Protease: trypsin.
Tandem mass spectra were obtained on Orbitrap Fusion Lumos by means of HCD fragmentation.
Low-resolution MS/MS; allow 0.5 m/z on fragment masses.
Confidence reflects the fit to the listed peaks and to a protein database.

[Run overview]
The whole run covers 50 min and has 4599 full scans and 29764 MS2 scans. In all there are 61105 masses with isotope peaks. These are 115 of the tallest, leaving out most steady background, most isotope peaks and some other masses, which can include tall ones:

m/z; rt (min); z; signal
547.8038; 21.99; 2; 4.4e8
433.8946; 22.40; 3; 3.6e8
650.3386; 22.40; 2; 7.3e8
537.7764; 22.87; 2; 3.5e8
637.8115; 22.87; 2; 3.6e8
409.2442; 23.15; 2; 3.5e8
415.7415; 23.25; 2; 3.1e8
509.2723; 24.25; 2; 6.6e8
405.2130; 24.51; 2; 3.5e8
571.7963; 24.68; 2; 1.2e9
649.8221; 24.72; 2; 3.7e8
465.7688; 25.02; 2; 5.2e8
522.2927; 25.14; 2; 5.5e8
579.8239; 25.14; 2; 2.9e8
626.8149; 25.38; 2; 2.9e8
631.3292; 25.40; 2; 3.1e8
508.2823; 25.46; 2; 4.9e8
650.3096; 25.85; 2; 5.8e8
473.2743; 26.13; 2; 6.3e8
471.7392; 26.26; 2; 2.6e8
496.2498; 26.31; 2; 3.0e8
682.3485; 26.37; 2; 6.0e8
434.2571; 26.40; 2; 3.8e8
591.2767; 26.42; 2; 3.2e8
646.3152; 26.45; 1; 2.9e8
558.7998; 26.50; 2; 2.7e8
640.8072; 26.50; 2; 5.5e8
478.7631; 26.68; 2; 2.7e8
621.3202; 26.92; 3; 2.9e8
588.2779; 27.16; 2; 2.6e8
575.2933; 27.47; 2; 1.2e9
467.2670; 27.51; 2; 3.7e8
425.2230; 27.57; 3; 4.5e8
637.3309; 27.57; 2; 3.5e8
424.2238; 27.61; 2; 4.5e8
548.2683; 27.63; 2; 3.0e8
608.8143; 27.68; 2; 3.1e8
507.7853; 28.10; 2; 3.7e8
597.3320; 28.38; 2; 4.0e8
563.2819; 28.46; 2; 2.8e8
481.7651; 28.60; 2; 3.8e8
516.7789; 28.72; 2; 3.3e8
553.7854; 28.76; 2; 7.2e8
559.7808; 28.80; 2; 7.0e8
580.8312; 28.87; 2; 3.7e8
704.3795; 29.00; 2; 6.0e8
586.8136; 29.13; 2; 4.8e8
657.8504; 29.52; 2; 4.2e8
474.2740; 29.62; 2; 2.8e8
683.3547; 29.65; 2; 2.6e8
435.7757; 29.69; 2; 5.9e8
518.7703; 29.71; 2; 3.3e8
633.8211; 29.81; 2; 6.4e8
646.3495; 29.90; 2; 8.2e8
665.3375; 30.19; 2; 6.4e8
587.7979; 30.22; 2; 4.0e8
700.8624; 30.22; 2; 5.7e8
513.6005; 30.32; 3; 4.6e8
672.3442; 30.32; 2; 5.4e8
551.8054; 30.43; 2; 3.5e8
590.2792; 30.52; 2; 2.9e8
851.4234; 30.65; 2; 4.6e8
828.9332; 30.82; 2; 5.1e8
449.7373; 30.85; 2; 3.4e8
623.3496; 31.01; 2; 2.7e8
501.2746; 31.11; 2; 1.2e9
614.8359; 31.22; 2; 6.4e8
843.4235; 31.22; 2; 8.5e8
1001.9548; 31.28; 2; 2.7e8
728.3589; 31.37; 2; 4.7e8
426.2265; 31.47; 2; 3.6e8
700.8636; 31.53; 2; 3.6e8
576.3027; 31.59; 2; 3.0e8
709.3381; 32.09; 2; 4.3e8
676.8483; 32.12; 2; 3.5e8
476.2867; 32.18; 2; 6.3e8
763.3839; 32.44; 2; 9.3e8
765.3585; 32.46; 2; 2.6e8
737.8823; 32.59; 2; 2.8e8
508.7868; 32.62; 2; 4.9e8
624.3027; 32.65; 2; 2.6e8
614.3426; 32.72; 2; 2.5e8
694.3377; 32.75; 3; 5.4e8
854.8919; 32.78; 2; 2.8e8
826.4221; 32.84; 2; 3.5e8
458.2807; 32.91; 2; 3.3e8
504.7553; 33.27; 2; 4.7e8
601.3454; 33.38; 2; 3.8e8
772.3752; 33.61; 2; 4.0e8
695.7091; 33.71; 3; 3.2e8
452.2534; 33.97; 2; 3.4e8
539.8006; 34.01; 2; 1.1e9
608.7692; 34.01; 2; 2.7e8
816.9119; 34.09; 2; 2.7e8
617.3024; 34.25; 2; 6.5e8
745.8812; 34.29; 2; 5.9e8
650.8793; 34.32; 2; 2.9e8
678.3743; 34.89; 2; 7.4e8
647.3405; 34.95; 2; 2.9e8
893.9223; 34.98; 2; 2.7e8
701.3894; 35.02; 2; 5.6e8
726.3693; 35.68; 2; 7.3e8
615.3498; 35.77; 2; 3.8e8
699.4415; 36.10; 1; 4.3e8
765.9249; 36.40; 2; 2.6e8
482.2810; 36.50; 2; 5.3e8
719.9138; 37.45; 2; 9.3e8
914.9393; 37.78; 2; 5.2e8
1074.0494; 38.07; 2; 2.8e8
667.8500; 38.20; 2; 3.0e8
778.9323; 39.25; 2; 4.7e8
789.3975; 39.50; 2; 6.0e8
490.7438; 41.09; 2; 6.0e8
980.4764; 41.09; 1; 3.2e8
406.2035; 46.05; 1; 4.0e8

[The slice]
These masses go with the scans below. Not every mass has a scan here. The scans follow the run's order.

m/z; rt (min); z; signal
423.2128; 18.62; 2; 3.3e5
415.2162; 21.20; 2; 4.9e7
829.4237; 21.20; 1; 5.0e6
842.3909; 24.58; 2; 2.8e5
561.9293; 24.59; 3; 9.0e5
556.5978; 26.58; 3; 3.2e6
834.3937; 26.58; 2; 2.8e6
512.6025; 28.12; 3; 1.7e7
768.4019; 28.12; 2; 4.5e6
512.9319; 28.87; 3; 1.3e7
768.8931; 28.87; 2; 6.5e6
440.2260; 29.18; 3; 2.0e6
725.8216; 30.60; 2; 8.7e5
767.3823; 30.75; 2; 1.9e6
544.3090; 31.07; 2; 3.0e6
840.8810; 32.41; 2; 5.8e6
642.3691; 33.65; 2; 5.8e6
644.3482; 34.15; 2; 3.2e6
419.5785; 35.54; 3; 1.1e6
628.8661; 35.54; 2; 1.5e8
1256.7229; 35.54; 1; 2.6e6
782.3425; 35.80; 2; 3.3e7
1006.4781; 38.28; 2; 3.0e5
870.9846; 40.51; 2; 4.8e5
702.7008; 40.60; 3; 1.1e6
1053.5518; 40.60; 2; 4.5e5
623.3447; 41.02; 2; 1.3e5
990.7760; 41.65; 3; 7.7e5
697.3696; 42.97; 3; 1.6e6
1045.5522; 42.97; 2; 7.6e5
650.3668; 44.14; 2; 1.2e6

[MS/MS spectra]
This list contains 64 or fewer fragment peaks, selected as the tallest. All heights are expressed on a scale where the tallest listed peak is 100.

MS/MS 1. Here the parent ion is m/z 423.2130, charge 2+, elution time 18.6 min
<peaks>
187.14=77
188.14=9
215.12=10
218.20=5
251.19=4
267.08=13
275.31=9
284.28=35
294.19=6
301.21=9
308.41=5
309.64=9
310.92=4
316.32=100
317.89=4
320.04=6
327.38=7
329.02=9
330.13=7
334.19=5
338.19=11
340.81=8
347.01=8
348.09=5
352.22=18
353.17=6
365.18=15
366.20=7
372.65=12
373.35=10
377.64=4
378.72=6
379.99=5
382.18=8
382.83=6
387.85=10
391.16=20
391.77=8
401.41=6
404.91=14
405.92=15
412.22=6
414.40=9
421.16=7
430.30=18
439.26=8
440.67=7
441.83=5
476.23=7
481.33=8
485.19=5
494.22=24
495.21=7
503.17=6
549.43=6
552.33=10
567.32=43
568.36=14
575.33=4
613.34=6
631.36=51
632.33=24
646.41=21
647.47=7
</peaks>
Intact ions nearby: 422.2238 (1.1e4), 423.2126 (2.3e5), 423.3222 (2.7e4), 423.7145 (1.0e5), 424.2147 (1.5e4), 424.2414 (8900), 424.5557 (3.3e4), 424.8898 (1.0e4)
What it could be:
- TLHEAM[Oxidation]K (very high)
Identified fragments: a2 187.14, b2 215.12, y2 294.19, y5²⁺ 316.32, b3-H2O 334.19, b3 352.22, b3 isotope 353.17, y3 365.18, p-H2O²⁺ 414.40, y4-H2O 476.23, b4 481.33, y4 494.22, y4 isotope 495.21, b5 552.33, y5-H2O 613.34, y5 631.36, y5 isotope 632.33

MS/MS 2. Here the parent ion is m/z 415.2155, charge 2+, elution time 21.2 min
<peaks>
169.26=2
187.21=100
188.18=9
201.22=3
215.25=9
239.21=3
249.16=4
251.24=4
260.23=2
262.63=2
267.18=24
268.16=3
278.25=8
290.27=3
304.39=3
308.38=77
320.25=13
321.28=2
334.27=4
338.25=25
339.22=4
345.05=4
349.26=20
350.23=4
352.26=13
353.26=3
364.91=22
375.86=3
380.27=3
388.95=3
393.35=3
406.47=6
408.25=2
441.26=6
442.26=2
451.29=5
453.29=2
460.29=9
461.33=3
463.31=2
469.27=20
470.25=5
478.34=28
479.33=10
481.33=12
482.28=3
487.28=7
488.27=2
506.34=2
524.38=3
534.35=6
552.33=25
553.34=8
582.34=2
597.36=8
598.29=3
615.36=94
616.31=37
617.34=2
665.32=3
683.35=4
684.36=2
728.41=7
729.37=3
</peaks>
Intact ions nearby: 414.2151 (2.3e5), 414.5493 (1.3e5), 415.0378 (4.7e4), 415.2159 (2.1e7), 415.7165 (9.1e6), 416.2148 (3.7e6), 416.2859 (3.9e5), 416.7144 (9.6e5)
Compared with scan 1, the neutral mass is about 16.00 Da lighter. The peaks in common include that scan's b2, b3, b4 and b5. Shifted by that mass, divided by the ion's charge: scan 1's y2 to 278.25, y3 to 349.26, y4 to 478.34, y5 to 615.36, y5²⁺ to 308.38.
What it could be:
- TLHEAMK (very high)
Identified fragments: a2 187.21, b2 215.25, y2-H2O 260.23, y2 278.25, y5²⁺ 308.38, b3-H2O 334.27, y3 349.26, y3 isotope 350.23, b3 352.26, b3 isotope 353.26, y6²⁺ 364.91, y4-H2O 460.29, b4-H2O 463.31, y4 478.34, y4 isotope 479.33, b4 481.33, b4 isotope 482.28, a5 524.38, b5-H2O 534.35, b5 552.33, b5 isotope 553.34, y5-H2O 597.36, y5 615.36, y5 isotope 616.31, b6-H2O 665.32, b6 683.35, b6 isotope 684.36, y6 728.41, y6 isotope 729.37

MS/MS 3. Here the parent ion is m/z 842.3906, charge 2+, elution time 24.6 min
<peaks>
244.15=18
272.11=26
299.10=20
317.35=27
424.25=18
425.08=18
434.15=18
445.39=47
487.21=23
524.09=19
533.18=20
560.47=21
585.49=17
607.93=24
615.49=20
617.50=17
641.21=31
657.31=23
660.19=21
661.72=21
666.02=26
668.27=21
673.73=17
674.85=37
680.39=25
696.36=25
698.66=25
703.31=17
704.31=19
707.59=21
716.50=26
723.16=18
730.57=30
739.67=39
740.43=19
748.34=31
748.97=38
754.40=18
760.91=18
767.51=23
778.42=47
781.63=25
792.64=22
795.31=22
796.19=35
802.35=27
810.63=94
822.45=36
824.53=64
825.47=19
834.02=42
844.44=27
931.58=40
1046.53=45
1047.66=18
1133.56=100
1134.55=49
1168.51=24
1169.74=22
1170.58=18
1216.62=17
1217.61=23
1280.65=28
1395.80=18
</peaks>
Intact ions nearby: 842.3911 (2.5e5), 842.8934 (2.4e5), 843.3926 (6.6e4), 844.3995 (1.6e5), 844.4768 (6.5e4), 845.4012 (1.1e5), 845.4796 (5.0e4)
What it could be:
- STTNM[Oxidation]SDEEIDKAVK (very high)
Identified fragments: b3-H2O 272.11, y3 317.35, y4 445.39, y9²⁺ 524.09, b5-H2O 533.18, y5 560.47, y11²⁺ 641.21, y13²⁺ 748.34, y8 931.58, y9 1046.53, y9 isotope 1047.66, y10 1133.56, y10 isotope 1134.55, y11 1280.65

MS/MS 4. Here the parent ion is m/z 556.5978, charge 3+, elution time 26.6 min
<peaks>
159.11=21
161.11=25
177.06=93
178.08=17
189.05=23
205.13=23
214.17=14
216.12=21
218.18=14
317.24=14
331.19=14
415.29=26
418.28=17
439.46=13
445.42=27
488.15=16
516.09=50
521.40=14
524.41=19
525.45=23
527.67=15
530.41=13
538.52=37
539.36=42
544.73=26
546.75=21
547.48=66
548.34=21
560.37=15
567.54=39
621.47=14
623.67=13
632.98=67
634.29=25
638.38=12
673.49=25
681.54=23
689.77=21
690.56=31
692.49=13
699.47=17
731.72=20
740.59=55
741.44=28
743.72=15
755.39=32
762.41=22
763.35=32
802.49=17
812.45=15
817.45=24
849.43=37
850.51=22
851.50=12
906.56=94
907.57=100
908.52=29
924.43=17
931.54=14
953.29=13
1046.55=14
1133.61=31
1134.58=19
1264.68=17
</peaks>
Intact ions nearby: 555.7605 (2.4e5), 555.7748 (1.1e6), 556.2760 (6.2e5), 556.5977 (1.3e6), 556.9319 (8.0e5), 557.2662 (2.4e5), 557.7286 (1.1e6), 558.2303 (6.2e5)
Against scan 3, the neutral mass is about 16.00 Da lighter. Shared peaks include that scan's y3, y4, y5, y8, y9 and y10. Shifted by that mass, divided by the ion's charge: scan 3's y11 to 1264.68, y11²⁺ to 632.98, y13²⁺ to 740.59.
What it could be:
- STTNMSDEEIDKAVK (very high)
Identified fragments: a2 161.11, b2 189.05, y3 317.24, y4 445.42, y5 560.37, y10²⁺ 567.54, y11²⁺ 632.98, y6 673.49, y12²⁺ 689.77, y13²⁺ 740.59, y7 802.49, y8 931.54, y9 1046.55, y10 1133.61, y10 isotope 1134.58, y11 1264.68

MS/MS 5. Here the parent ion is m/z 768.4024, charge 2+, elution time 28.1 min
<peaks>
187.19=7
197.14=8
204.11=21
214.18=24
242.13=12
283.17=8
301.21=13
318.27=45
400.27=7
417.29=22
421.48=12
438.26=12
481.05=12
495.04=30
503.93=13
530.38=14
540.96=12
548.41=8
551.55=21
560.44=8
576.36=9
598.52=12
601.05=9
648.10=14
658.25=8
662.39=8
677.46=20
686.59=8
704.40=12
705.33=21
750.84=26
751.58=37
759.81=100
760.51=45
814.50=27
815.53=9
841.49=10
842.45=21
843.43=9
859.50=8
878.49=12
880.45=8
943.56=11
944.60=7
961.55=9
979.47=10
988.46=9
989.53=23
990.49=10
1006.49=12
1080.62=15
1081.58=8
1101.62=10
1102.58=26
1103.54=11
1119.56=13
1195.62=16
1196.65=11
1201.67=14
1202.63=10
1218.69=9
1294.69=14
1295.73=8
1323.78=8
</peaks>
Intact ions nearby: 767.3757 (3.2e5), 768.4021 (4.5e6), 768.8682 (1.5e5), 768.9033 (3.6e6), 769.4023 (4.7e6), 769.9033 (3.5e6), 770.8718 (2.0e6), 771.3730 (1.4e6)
What it could be:
- QLVDHEHFLVNGK (very high)
Identified fragments: y2-NH3 187.19, y2 204.11, a2 214.18, b2 242.13, y3-NH3 301.21, y3 318.27, y4-NH3 400.27, y4 417.29, b4-H2O 438.26, b8²⁺ 503.93, y5 530.38, y9²⁺ 540.96, b9²⁺ 560.44, b5-NH3 576.36, y10²⁺ 598.52, y11²⁺ 648.10, y6 677.46, b6-H2O or y12²⁺ 704.40, b6-NH3 705.33, p-H2O²⁺ 759.81, y7 814.50, y7 isotope 815.53, b7-H2O 841.49, b7-NH3 842.45, b7-NH3 isotope 843.43, b7 859.50, y8 943.56, y8 isotope 944.60, b8-H2O 988.46, b8-NH3 989.53, b8-NH3 isotope 990.49, b8 1006.49, y9 1080.62, y9 isotope 1081.58, b9-H2O 1101.62, b9-NH3 1102.58, b9-NH3 isotope 1103.54, b9 1119.56, y10 1195.62, y10 isotope 1196.65, b10-NH3 1201.67, b10-NH3 isotope 1202.63, b10 1218.69, y11 1294.69, y11 isotope 1295.73

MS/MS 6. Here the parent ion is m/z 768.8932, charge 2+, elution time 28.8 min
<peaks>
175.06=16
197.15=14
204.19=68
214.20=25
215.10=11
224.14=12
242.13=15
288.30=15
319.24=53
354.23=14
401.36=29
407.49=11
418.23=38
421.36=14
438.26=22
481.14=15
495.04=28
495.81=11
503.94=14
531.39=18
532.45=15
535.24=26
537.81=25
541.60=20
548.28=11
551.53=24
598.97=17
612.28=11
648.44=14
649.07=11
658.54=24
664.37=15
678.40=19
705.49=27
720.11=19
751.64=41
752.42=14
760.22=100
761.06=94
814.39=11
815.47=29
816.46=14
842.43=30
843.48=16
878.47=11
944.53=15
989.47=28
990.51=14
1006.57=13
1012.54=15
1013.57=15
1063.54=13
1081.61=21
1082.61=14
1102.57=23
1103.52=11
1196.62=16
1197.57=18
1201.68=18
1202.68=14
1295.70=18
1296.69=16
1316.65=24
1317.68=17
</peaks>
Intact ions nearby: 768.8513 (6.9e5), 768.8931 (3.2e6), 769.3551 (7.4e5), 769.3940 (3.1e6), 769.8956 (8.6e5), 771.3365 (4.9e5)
Against scan 5, the neutral mass is about 0.98 Da heavier. Shared peaks include scan 5's b2, b8, b8²⁺, y2, y10²⁺ and y11²⁺.
What it could be:
- QLVDHEHFLVN[Deamidated]GK (very high)
Identified fragments: y2 204.19, a2 214.20, b2-H2O 224.14, b2 242.13, y3 319.24, y4 418.23, b4-H2O 438.26, b8²⁺ 503.94, y5 531.39, y9²⁺ 541.60, y10²⁺ 598.97, y11²⁺ 648.44, y6 678.40, p-H2O²⁺ 760.22, y7 815.47, y7 isotope 816.46, b7-NH3 842.43, b7-NH3 isotope 843.48, y8 944.53, b8-NH3 989.47, b8-NH3 isotope 990.51, b8 1006.57, y9-H2O 1063.54, y9 1081.61, y9 isotope 1082.61, b9-NH3 1102.57, b9-NH3 isotope 1103.52, y10 1196.62, b10-NH3 1201.68, b10-NH3 isotope 1202.68, y11 1295.70, y11 isotope 1296.69, b11-NH3 1316.65, b11-NH3 isotope 1317.68

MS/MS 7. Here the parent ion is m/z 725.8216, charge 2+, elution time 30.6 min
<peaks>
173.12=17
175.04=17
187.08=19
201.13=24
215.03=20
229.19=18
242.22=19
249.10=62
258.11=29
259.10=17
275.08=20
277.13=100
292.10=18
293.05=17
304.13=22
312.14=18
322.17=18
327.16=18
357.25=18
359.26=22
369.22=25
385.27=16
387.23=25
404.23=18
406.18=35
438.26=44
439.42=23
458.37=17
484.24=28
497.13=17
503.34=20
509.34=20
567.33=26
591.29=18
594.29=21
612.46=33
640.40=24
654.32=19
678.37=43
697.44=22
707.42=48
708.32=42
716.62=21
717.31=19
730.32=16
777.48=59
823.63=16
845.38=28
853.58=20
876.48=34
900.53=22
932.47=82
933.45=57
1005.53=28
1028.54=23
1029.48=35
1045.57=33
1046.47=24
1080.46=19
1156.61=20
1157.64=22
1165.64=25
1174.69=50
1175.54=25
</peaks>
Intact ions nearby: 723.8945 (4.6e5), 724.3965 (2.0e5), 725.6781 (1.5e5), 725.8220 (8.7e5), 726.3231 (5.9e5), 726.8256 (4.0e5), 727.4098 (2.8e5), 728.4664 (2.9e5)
What it could be:
- FEELSDYEYQK (very high)
Identified fragments: a2 249.10, y2 275.08, b2 277.13, b3 406.18, y3 438.26, y4 567.33, y5 730.32, y6 845.38, y7 932.47, y7 isotope 933.45, y8 1045.57, y8 isotope 1046.47, y9 1174.69, y9 isotope 1175.54

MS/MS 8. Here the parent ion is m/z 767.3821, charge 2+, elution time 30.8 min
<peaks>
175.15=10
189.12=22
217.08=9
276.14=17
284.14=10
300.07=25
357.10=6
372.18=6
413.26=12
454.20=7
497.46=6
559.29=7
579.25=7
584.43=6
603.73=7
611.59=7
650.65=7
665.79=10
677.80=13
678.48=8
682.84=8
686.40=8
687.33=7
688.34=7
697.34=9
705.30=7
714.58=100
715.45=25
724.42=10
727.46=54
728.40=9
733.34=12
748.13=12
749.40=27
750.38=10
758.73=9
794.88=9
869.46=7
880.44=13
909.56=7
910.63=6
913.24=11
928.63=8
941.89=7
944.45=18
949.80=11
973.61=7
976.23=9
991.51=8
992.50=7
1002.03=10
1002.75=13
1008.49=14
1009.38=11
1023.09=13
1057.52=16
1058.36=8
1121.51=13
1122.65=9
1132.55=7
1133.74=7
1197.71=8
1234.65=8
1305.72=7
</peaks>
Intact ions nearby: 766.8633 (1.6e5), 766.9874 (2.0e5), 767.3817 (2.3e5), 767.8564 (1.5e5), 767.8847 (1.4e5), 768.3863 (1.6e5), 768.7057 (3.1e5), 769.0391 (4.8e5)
What it could be:
- GEILIQM[Oxidation]NVEDTR (very high)
Identified fragments: y1 175.15, y2 276.14, b3 300.07, b4 413.26, y6 733.34, y7 880.44, y8-NH3 991.51, y8 1008.49, y8 isotope 1009.38, y9 1121.51, y9 isotope 1122.65, y10 1234.65

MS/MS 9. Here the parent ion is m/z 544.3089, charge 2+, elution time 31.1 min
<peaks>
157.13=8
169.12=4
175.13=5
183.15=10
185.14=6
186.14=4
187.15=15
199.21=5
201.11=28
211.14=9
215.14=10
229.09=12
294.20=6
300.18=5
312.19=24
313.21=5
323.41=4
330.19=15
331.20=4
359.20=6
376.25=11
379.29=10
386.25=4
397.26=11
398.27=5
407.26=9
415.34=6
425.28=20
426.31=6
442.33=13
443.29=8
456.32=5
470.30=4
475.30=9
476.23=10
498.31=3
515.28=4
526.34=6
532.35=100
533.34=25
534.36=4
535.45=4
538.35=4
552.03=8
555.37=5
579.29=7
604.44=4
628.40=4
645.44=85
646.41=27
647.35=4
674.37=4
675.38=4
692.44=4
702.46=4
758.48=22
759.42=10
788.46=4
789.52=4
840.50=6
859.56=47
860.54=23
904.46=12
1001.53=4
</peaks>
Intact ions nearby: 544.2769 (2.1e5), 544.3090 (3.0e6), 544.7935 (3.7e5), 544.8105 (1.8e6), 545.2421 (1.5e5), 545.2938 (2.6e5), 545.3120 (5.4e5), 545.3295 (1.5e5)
What it could be:
- EVTIIGVSNR (very high)
Identified fragments: y1-H2O 157.13, y1 175.13, a2 201.11, b2-H2O 211.14, b2 229.09, b3-H2O 312.19, y6²⁺ 323.41, b3 330.19, y3-NH3 359.20, y3 376.25, a4 415.34, b4-H2O 425.28, b4 443.29, y4 475.30, y5-NH3 515.28, y5 532.35, y5 isotope 533.34, b5-H2O 538.35, y6-NH3 628.40, y6 645.44, y6 isotope 646.41, y7 758.48, y7 isotope 759.42, y8 859.56, y8 isotope 860.54

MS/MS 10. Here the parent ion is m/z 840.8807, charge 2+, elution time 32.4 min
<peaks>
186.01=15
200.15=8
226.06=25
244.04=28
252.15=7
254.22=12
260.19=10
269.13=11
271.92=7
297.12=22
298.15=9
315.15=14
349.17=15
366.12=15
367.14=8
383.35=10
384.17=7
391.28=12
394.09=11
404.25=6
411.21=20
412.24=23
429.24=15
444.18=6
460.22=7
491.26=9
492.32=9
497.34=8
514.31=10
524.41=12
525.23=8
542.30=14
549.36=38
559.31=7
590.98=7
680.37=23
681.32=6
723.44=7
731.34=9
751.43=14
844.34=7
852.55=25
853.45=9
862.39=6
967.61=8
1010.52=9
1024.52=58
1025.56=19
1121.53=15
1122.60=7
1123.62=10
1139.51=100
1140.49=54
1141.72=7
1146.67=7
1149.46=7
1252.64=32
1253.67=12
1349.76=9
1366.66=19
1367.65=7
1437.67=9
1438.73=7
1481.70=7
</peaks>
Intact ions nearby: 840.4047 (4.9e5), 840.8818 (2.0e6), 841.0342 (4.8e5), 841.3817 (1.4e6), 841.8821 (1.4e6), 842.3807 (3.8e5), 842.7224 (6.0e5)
What it could be:
- ENANIDGDTAMGTMLK (very high)
Identified fragments: b2-H2O 226.06, b2 244.04, y2 260.19, b3-H2O 297.12, b3 315.15, y3 391.28, b4-H2O 411.21, b4-NH3 412.24, b4 429.24, y4 492.32, a5 514.31, b5-H2O 524.41, b5 542.30, y5 549.36, y6 680.37, y6 isotope 681.32, y7 751.43, y8 852.55, y8 isotope 853.45, y9 967.61, y10 1024.52, y10 isotope 1025.56, y11-H2O 1121.53, y11 1139.51, y11 isotope 1140.49, y12 1252.64, y12 isotope 1253.67, y13 1366.66, y13 isotope 1367.65, y14 1437.67, y14 isotope 1438.73

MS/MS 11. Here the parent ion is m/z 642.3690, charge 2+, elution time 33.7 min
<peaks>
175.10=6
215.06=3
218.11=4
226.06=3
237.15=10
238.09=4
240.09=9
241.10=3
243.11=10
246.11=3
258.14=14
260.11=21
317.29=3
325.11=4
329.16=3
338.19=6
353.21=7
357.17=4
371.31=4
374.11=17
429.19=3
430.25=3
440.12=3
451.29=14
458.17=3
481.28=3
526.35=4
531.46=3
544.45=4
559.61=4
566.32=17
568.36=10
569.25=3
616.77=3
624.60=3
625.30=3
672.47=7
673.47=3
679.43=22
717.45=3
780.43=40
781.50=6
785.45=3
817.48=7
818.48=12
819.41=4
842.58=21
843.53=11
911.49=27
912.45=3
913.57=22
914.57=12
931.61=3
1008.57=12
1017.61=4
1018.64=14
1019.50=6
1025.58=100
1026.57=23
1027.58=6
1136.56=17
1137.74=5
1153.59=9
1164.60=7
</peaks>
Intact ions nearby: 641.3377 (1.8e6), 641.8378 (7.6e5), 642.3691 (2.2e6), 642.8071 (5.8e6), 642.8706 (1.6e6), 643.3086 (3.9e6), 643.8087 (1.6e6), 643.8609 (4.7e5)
What it could be:
- EQIAGIQNLVAK (very high)
Identified fragments: y2 218.11, b2-H2O 240.09, b2 258.14, y3 317.29, b3-H2O 353.21, b3 371.31, y4 430.25, b5-H2O 481.28, y5-H2O 526.35, y5 544.45, y6 672.47, y6 isotope 673.47, y7 785.45, y8 842.58, y8 isotope 843.53, y9 913.57, y9 isotope 914.57

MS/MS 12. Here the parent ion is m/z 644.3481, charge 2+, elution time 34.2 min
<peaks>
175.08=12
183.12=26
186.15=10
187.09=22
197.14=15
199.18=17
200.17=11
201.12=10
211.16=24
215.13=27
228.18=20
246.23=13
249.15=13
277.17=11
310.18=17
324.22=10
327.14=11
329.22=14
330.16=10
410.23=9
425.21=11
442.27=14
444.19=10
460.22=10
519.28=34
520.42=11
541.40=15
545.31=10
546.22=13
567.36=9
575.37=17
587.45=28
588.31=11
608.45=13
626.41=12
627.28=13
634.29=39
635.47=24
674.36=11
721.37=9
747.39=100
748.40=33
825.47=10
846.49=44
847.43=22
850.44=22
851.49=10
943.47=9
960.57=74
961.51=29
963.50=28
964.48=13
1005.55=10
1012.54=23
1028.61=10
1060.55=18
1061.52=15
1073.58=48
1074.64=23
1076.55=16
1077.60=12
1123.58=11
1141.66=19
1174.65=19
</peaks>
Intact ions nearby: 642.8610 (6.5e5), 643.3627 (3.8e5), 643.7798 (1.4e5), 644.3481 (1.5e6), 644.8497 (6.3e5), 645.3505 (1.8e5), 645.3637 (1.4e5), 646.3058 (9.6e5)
What it could be:
- LTLNVLDQSER (very high)
Identified fragments: y1 175.08, a2 187.09, b2-H2O 197.14, b2 215.13, b3-H2O 310.18, b4-NH3 425.21, b4 442.27, y4 519.28, y4 isotope 520.42, b5 541.40, a6 626.41, y5 634.29, y6 747.39, y6 isotope 748.40, y7 846.49, y7 isotope 847.43, y8-NH3 943.47, y8 960.57, y8 isotope 961.51, y9 1073.58, y9 isotope 1074.64, y10 1174.65

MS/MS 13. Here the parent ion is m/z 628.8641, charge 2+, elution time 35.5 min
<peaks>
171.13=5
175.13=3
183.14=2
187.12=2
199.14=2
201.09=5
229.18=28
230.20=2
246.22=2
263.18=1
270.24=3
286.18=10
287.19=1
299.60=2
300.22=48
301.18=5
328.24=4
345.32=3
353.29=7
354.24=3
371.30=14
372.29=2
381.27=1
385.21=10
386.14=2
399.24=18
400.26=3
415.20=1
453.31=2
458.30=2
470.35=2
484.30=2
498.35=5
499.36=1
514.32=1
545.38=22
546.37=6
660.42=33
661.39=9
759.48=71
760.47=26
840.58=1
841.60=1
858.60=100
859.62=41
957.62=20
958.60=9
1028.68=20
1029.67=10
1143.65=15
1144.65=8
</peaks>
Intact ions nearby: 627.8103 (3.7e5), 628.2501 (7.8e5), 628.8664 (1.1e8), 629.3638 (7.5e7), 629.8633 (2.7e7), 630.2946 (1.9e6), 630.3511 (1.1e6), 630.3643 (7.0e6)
What it could be:
- IDAVVVDSIVAR (very high)
Identified fragments: y1 175.13, a2 201.09, b2 229.18, y2 246.22, b3 300.22, y3-NH3 328.24, y3 345.32, a4 371.30, b4-H2O 381.27, b4 399.24, b4 isotope 400.26, y4 458.30, a5 470.35, b5 498.35, b5 isotope 499.36, y5 545.38, y5 isotope 546.37, y6 660.42, y6 isotope 661.39, y7 759.48, y7 isotope 760.47, y8-H2O 840.58, y8 858.60, y8 isotope 859.62, y9 957.62, y9 isotope 958.60, y10 1028.68, y10 isotope 1029.67, y11 1143.65, y11 isotope 1144.65

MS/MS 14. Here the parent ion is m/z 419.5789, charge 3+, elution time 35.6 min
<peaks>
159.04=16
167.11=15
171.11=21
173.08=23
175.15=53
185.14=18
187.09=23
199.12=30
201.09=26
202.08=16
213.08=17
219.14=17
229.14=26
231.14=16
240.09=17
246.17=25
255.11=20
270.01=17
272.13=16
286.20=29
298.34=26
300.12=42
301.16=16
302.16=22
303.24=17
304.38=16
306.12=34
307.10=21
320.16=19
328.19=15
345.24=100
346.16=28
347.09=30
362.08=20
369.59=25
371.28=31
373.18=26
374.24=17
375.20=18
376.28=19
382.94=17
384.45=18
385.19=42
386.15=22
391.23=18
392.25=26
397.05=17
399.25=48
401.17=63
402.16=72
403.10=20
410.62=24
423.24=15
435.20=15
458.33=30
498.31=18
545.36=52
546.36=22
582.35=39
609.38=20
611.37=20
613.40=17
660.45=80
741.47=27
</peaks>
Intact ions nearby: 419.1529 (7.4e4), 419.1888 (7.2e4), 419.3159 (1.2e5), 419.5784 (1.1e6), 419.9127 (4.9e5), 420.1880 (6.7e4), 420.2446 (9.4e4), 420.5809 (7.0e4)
The same neutral mass as scan 13, at another charge and at about the same time. Recurring here: that scan's b4, b5, y1, y2, y3, y4, y5 and y6.
What it could be:
- IDAVVVDSIVAR (very high)
Identified fragments: y1 175.15, b2 229.14, y2 246.17, a3 272.13, b3 300.12, y3-NH3 328.19, y3 345.24, a4 or y7-H2O²⁺ 371.28, b4 399.25, y4 458.33, b5 498.31, y5 545.36, y5 isotope 546.36, y6 660.45

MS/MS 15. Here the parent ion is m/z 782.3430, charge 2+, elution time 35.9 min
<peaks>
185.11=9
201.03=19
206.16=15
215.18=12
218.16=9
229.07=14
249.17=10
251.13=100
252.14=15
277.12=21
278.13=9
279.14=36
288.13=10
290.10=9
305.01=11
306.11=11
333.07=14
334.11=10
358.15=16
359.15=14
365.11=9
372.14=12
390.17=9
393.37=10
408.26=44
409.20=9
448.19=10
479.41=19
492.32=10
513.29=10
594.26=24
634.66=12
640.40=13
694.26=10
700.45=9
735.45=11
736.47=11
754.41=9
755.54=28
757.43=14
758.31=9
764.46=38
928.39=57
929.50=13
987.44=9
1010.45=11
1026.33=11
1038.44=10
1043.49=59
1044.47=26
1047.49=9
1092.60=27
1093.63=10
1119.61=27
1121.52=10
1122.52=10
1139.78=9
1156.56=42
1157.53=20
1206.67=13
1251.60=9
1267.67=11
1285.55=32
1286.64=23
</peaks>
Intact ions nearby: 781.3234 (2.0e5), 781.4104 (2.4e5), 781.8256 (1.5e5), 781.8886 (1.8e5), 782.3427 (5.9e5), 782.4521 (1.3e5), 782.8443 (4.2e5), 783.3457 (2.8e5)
What it could be:
- MFELDGNYDNFAK (very high)
Identified fragments: y2 218.16, a2 251.13, b2 279.14, y3 365.11, b3-H2O 390.17, b3 408.26, b3 isotope 409.20, y4 479.41, y5 594.26, y6 757.43, y8 928.39, y8 isotope 929.50, y9 1043.49, y9 isotope 1044.47, y10 1156.56, y10 isotope 1157.53, y11 1285.55, y11 isotope 1286.64

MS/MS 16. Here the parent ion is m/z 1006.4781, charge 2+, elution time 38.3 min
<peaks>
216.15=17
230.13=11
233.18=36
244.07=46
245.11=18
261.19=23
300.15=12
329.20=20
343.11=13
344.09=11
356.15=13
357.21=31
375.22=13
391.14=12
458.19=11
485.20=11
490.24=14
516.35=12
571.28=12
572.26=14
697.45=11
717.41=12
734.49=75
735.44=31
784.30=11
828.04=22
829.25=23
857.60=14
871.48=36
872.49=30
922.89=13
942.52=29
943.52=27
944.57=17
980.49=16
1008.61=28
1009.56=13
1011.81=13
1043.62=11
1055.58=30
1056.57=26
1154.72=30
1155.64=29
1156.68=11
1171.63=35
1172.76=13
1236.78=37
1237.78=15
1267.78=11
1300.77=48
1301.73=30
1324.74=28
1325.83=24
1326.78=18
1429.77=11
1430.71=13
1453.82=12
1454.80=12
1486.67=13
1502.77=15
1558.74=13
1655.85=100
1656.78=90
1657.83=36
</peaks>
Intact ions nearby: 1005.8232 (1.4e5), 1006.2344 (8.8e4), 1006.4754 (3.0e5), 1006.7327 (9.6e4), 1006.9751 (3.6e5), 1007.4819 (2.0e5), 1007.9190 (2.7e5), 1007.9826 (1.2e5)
What it could be:
- NEIPEEEYSYLEVIER (very high)
Identified fragments: a2 216.15, b2 244.07, a3 329.20, b3 357.21, y4 516.35, y8 1008.61, y8 isotope 1009.56, y9 1171.63, y9 isotope 1172.76, y10 1300.77, y10 isotope 1301.73, y11 1429.77, y12 1558.74, y13 1655.85, y13 isotope 1656.78

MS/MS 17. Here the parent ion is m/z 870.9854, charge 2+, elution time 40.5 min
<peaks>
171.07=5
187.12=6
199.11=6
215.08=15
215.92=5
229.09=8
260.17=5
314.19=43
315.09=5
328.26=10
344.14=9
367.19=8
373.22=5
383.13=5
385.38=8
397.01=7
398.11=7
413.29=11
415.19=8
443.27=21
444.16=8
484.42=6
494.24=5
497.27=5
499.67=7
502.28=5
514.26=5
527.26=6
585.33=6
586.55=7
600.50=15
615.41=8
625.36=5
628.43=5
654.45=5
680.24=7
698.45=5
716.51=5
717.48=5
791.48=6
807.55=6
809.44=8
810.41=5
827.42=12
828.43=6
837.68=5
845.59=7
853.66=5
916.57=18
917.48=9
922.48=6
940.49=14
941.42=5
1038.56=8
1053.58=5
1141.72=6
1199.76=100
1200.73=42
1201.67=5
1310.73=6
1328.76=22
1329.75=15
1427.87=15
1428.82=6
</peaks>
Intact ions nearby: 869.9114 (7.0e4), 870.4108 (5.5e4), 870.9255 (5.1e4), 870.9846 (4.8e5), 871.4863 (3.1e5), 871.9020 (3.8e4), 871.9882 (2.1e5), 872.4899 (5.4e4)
What it could be:
- VDVVEPSVAETIEILK (very high)
Identified fragments: a2 187.12, b2 215.08, y2 260.17, b3 314.19, y3 373.22, a4 385.38, b4 413.29, y4-H2O 484.42, y4 502.28, a5 514.26, y11²⁺ 600.50, y5 615.41, y6 716.51, b8-H2O 807.55, y7-H2O 827.42, y7 845.59, y8 916.57, y8 isotope 917.48, y11 1199.76, y11 isotope 1200.73, y12-H2O 1310.73, y12 1328.76, y12 isotope 1329.75, y13 1427.87, y13 isotope 1428.82

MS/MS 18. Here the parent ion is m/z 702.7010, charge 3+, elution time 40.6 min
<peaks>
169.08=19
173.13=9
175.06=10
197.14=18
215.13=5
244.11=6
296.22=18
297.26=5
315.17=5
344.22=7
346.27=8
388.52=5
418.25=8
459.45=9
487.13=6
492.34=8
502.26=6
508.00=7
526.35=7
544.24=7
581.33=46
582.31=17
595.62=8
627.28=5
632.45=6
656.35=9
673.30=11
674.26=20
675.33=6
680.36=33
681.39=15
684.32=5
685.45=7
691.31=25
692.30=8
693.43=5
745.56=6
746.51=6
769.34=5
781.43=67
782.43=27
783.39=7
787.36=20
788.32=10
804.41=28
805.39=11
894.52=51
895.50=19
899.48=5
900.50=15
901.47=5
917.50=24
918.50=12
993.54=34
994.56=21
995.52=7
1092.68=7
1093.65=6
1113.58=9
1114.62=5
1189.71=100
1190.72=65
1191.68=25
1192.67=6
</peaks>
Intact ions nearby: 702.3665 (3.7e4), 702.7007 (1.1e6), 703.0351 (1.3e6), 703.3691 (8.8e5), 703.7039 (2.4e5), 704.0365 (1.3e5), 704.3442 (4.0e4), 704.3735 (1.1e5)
What it could be:
- TANEAGM[Oxidation]IIPVVITVYQDR (very high)
Identified fragments: b2 173.13, y1 175.06, b7²⁺ 346.27, y3 418.25, b9²⁺ 459.45, b5 487.13, b10²⁺ 508.00, b6-H2O 526.35, b6 544.24, y4 581.33, y4 isotope 582.31, y10²⁺ 595.62, b7-H2O 673.30, b7-NH3 674.26, b7-NH3 isotope 675.33, y5 680.36, y5 isotope 681.39, b7 691.31, b7 isotope 692.30, y6 781.43, y6 isotope 782.43, b8-NH3 787.36, b8-NH3 isotope 788.32, b8 804.41, b8 isotope 805.39, y7 894.52, y7 isotope 895.50, b9-H2O 899.48, b9 917.50, b9 isotope 918.50, y8 993.54, y8 isotope 994.56, y9 1092.68, y9 isotope 1093.65, b11 1113.58, b11 isotope 1114.62, y10 1189.71, y10 isotope 1190.72

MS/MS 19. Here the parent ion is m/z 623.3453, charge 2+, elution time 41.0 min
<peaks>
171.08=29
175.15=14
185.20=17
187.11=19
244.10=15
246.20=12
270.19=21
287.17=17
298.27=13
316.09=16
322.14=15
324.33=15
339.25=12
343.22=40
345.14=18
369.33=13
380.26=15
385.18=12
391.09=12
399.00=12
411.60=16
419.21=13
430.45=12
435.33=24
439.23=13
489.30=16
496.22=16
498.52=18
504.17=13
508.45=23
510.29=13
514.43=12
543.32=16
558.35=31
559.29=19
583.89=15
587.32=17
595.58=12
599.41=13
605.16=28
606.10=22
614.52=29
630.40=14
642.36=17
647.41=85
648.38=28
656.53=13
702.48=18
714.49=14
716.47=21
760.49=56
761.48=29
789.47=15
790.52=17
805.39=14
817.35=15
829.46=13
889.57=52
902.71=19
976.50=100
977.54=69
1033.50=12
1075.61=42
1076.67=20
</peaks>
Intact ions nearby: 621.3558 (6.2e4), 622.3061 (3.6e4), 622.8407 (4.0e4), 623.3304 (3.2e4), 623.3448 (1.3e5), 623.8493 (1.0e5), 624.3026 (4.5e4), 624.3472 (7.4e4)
What it could be:
- GIVSELPDLFR (very high)
Identified fragments: b2 171.08, y1 175.15, b3 270.19, y2 322.14, y5²⁺ 324.33, b4-H2O 339.25, y3 435.33, b6 599.41, p-H2O²⁺ 614.52, y5-NH3 630.40, y5 647.41, y5 isotope 648.38, y6 760.49, y6 isotope 761.48, y7 889.57, y8 976.50, y8 isotope 977.54, y9 1075.61, y9 isotope 1076.67

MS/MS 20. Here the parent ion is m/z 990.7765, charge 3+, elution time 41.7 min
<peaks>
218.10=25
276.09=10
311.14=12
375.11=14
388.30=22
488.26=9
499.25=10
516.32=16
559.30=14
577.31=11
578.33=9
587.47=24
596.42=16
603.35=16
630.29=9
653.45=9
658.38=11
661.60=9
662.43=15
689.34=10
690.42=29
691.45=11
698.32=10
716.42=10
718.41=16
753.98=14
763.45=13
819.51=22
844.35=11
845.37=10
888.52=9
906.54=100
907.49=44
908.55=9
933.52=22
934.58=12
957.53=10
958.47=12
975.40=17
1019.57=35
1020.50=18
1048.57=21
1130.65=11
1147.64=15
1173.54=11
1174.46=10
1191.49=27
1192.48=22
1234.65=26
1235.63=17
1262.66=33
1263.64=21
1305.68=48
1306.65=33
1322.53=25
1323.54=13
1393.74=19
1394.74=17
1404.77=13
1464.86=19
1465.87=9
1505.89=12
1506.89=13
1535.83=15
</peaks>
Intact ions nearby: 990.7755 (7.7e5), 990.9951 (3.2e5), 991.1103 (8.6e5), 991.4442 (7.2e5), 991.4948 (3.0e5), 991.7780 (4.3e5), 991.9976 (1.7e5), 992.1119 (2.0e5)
What it could be:
- EAQSGNEQMSEMLAAMDQISESSQGIAK (very high)
Identified fragments: y2 218.10, b3-H2O 311.14, y4 388.30, y5 516.32, a6 559.30, y6 603.35, y7 690.42, y7 isotope 691.45, b7-H2O 698.32, b7 716.42, b14²⁺ 753.98, y8 819.51, b8 844.35, y9-H2O 888.52, y9 906.54, y9 isotope 907.49, b9-NH3 958.47, b9 975.40, y10 1019.57, y10 isotope 1020.50, y11-NH3 1130.65, y11 1147.64, b11-H2O 1173.54, b11 1191.49, b11 isotope 1192.48, y12 1262.66, y12 isotope 1263.64, b12 1322.53, b12 isotope 1323.54, y13 1393.74, y13 isotope 1394.74, y14 1464.86, y14 isotope 1465.87, y15 1535.83

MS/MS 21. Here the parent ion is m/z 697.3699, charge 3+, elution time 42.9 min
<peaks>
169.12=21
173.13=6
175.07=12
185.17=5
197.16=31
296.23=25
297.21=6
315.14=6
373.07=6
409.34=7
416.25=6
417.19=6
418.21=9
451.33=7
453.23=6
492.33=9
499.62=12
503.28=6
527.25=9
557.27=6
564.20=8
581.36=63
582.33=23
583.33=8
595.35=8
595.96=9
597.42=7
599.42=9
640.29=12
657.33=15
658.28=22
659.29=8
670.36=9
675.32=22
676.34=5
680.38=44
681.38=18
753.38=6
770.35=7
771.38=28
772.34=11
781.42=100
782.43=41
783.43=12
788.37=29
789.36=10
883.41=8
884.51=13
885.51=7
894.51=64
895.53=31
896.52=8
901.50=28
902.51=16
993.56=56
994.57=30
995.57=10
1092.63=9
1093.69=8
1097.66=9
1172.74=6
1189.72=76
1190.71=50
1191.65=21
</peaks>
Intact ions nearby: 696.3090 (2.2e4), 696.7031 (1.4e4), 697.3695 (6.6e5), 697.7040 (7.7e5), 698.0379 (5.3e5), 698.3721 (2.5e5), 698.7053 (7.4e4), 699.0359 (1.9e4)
Relative to scan 18, this peptide measures about 15.99 Da lighter. The peaks in common include that scan's y4, y5, y6, y7, y8, y9, y10 and y10²⁺. Shifted by that mass, divided by the ion's charge: scan 18's b7 to 675.32, b8 to 788.37, b9 to 901.50, b9²⁺ to 451.33, b11 to 1097.66.
What it could be:
- TANEAGMIIPVVITVYQDR (very high)
Identified fragments: b2 173.13, y1 175.07, b4 416.25, y3 418.21, b9²⁺ 451.33, b6-NH3 527.25, y4-NH3 564.20, y4 581.36, y4 isotope 582.33, y10²⁺ 595.35, b7-H2O 657.33, b7-NH3 658.28, b7-NH3 isotope 659.29, b7 675.32, b7 isotope 676.34, y5 680.38, y5 isotope 681.38, b8-H2O 770.35, b8-NH3 771.38, b8-NH3 isotope 772.34, y6 781.42, y6 isotope 782.43, b8 788.37, b8 isotope 789.36, b9-NH3 884.51, b9-NH3 isotope 885.51, y7 894.51, y7 isotope 895.53, b9 901.50, y8 993.56, y8 isotope 994.57, y9 1092.63, b11 1097.66, y10-NH3 1172.74, y10 1189.72, y10 isotope 1190.71

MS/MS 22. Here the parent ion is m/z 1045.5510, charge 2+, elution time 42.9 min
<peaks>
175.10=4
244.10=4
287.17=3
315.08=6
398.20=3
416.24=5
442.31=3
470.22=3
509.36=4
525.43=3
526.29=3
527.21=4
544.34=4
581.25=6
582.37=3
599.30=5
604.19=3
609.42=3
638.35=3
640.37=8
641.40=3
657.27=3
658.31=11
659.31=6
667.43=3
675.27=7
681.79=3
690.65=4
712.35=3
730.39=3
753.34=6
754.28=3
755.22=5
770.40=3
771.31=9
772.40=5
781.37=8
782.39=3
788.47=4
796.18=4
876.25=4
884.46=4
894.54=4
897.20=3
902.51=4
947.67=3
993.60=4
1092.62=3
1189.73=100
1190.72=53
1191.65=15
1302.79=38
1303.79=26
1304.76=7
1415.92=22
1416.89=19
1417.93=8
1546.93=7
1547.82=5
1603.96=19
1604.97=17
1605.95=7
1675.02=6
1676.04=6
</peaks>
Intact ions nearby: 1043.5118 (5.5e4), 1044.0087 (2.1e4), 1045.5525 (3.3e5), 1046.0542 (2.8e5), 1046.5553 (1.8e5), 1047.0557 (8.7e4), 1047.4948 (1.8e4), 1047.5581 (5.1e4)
The same neutral mass as scan 21, in a different charge state and at about the same time. Recurring here: that scan's b8, y1, y4, y6, y7, y8, y9 and y10.
What it could be:
- TANEAGMIIPVVITVYQDR (very high)
Identified fragments: y1 175.10, b3 287.17, b4-H2O 398.20, b4 416.24, b5-NH3 470.22, b6-NH3 527.21, b6 544.34, y4 581.25, y4 isotope 582.37, b7-H2O 657.27, b7-NH3 658.31, b7-NH3 isotope 659.31, b7 675.27, b8-H2O 770.40, b8-NH3 771.31, b8-NH3 isotope 772.40, y6 781.37, y6 isotope 782.39, b8 788.47, b9-NH3 884.46, y7 894.54, y16²⁺ 902.51, y8 993.60, y9 1092.62, y10 1189.73, y10 isotope 1190.72, y11 1302.79, y11 isotope 1303.79, y12 1415.92, y12 isotope 1416.89, y13 1546.93, y13 isotope 1547.82, y14 1603.96, y14 isotope 1604.97, y15 1675.02, y15 isotope 1676.04

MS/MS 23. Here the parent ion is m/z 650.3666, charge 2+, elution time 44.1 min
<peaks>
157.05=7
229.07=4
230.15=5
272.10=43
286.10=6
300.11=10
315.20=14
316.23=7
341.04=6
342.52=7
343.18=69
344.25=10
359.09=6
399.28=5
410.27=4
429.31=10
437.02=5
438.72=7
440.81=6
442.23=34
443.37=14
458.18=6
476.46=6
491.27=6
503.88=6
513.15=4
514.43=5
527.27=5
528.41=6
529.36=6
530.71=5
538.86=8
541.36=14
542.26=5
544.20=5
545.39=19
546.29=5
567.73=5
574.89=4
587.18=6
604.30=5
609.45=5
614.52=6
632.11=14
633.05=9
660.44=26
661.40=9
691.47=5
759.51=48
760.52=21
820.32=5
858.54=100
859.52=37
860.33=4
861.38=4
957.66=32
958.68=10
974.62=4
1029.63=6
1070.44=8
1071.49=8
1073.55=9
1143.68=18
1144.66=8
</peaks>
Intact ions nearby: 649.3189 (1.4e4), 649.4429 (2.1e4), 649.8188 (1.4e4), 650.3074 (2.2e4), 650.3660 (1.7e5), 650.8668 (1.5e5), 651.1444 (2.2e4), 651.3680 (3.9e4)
Compared with scan 14, the neutral mass is about 43.00 Da heavier. The peaks in common include that scan's y5 and y6. Moved by the same mass: that scan's b2 to 272.10, b3 to 343.18, b4 to 442.23, b5 to 541.36.
What it could be:
- [Carbamyl]-IDAVVVDSIVAR (high)
Identified fragments: y2-NH3 229.07, b2 272.10, a3 315.20, b3 343.18, b4 442.23, b4 isotope 443.37, y5-NH3 528.41, b5 541.36, b5 isotope 542.26, y5 545.39, y5 isotope 546.29, y6 660.44, y6 isotope 661.40, y7 759.51, y7 isotope 760.52, y8 858.54, y8 isotope 859.52, y9 957.66, y9 isotope 958.68, y11 1143.68, y11 isotope 1144.66

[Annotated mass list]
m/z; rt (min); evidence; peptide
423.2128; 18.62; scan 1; TLHEAM[Oxidation]K
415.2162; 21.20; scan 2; TLHEAMK
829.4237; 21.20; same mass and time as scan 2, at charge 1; TLHEAMK
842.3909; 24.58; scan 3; STTNM[Oxidation]SDEEIDKAVK
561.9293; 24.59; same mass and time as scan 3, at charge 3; STTNM[Oxidation]SDEEIDKAVK
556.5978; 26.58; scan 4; STTNMSDEEIDKAVK
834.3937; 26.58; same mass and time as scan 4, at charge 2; STTNMSDEEIDKAVK
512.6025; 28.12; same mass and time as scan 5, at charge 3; QLVDHEHFLVNGK
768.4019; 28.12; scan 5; QLVDHEHFLVNGK
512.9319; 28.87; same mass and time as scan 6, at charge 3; QLVDHEHFLVN[Deamidated]GK
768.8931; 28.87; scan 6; QLVDHEHFLVN[Deamidated]GK
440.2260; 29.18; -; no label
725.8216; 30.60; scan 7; FEELSDYEYQK
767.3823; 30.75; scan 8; GEILIQM[Oxidation]NVEDTR
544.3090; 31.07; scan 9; EVTIIGVSNR
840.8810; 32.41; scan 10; ENANIDGDTAMGTMLK
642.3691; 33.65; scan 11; EQIAGIQNLVAK
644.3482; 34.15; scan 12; LTLNVLDQSER
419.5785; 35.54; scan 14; IDAVVVDSIVAR
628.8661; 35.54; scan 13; IDAVVVDSIVAR
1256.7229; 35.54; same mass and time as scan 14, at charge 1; IDAVVVDSIVAR
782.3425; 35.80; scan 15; MFELDGNYDNFAK
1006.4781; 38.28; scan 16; NEIPEEEYSYLEVIER
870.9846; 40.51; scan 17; VDVVEPSVAETIEILK
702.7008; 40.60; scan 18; TANEAGM[Oxidation]IIPVVITVYQDR
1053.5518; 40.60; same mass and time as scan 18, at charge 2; TANEAGM[Oxidation]IIPVVITVYQDR
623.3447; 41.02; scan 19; GIVSELPDLFR
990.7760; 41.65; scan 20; EAQSGNEQMSEMLAAMDQISESSQGIAK
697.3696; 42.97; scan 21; TANEAGMIIPVVITVYQDR
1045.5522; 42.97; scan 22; TANEAGMIIPVVITVYQDR
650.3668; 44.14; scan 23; [Carbamyl]-IDAVVVDSIVAR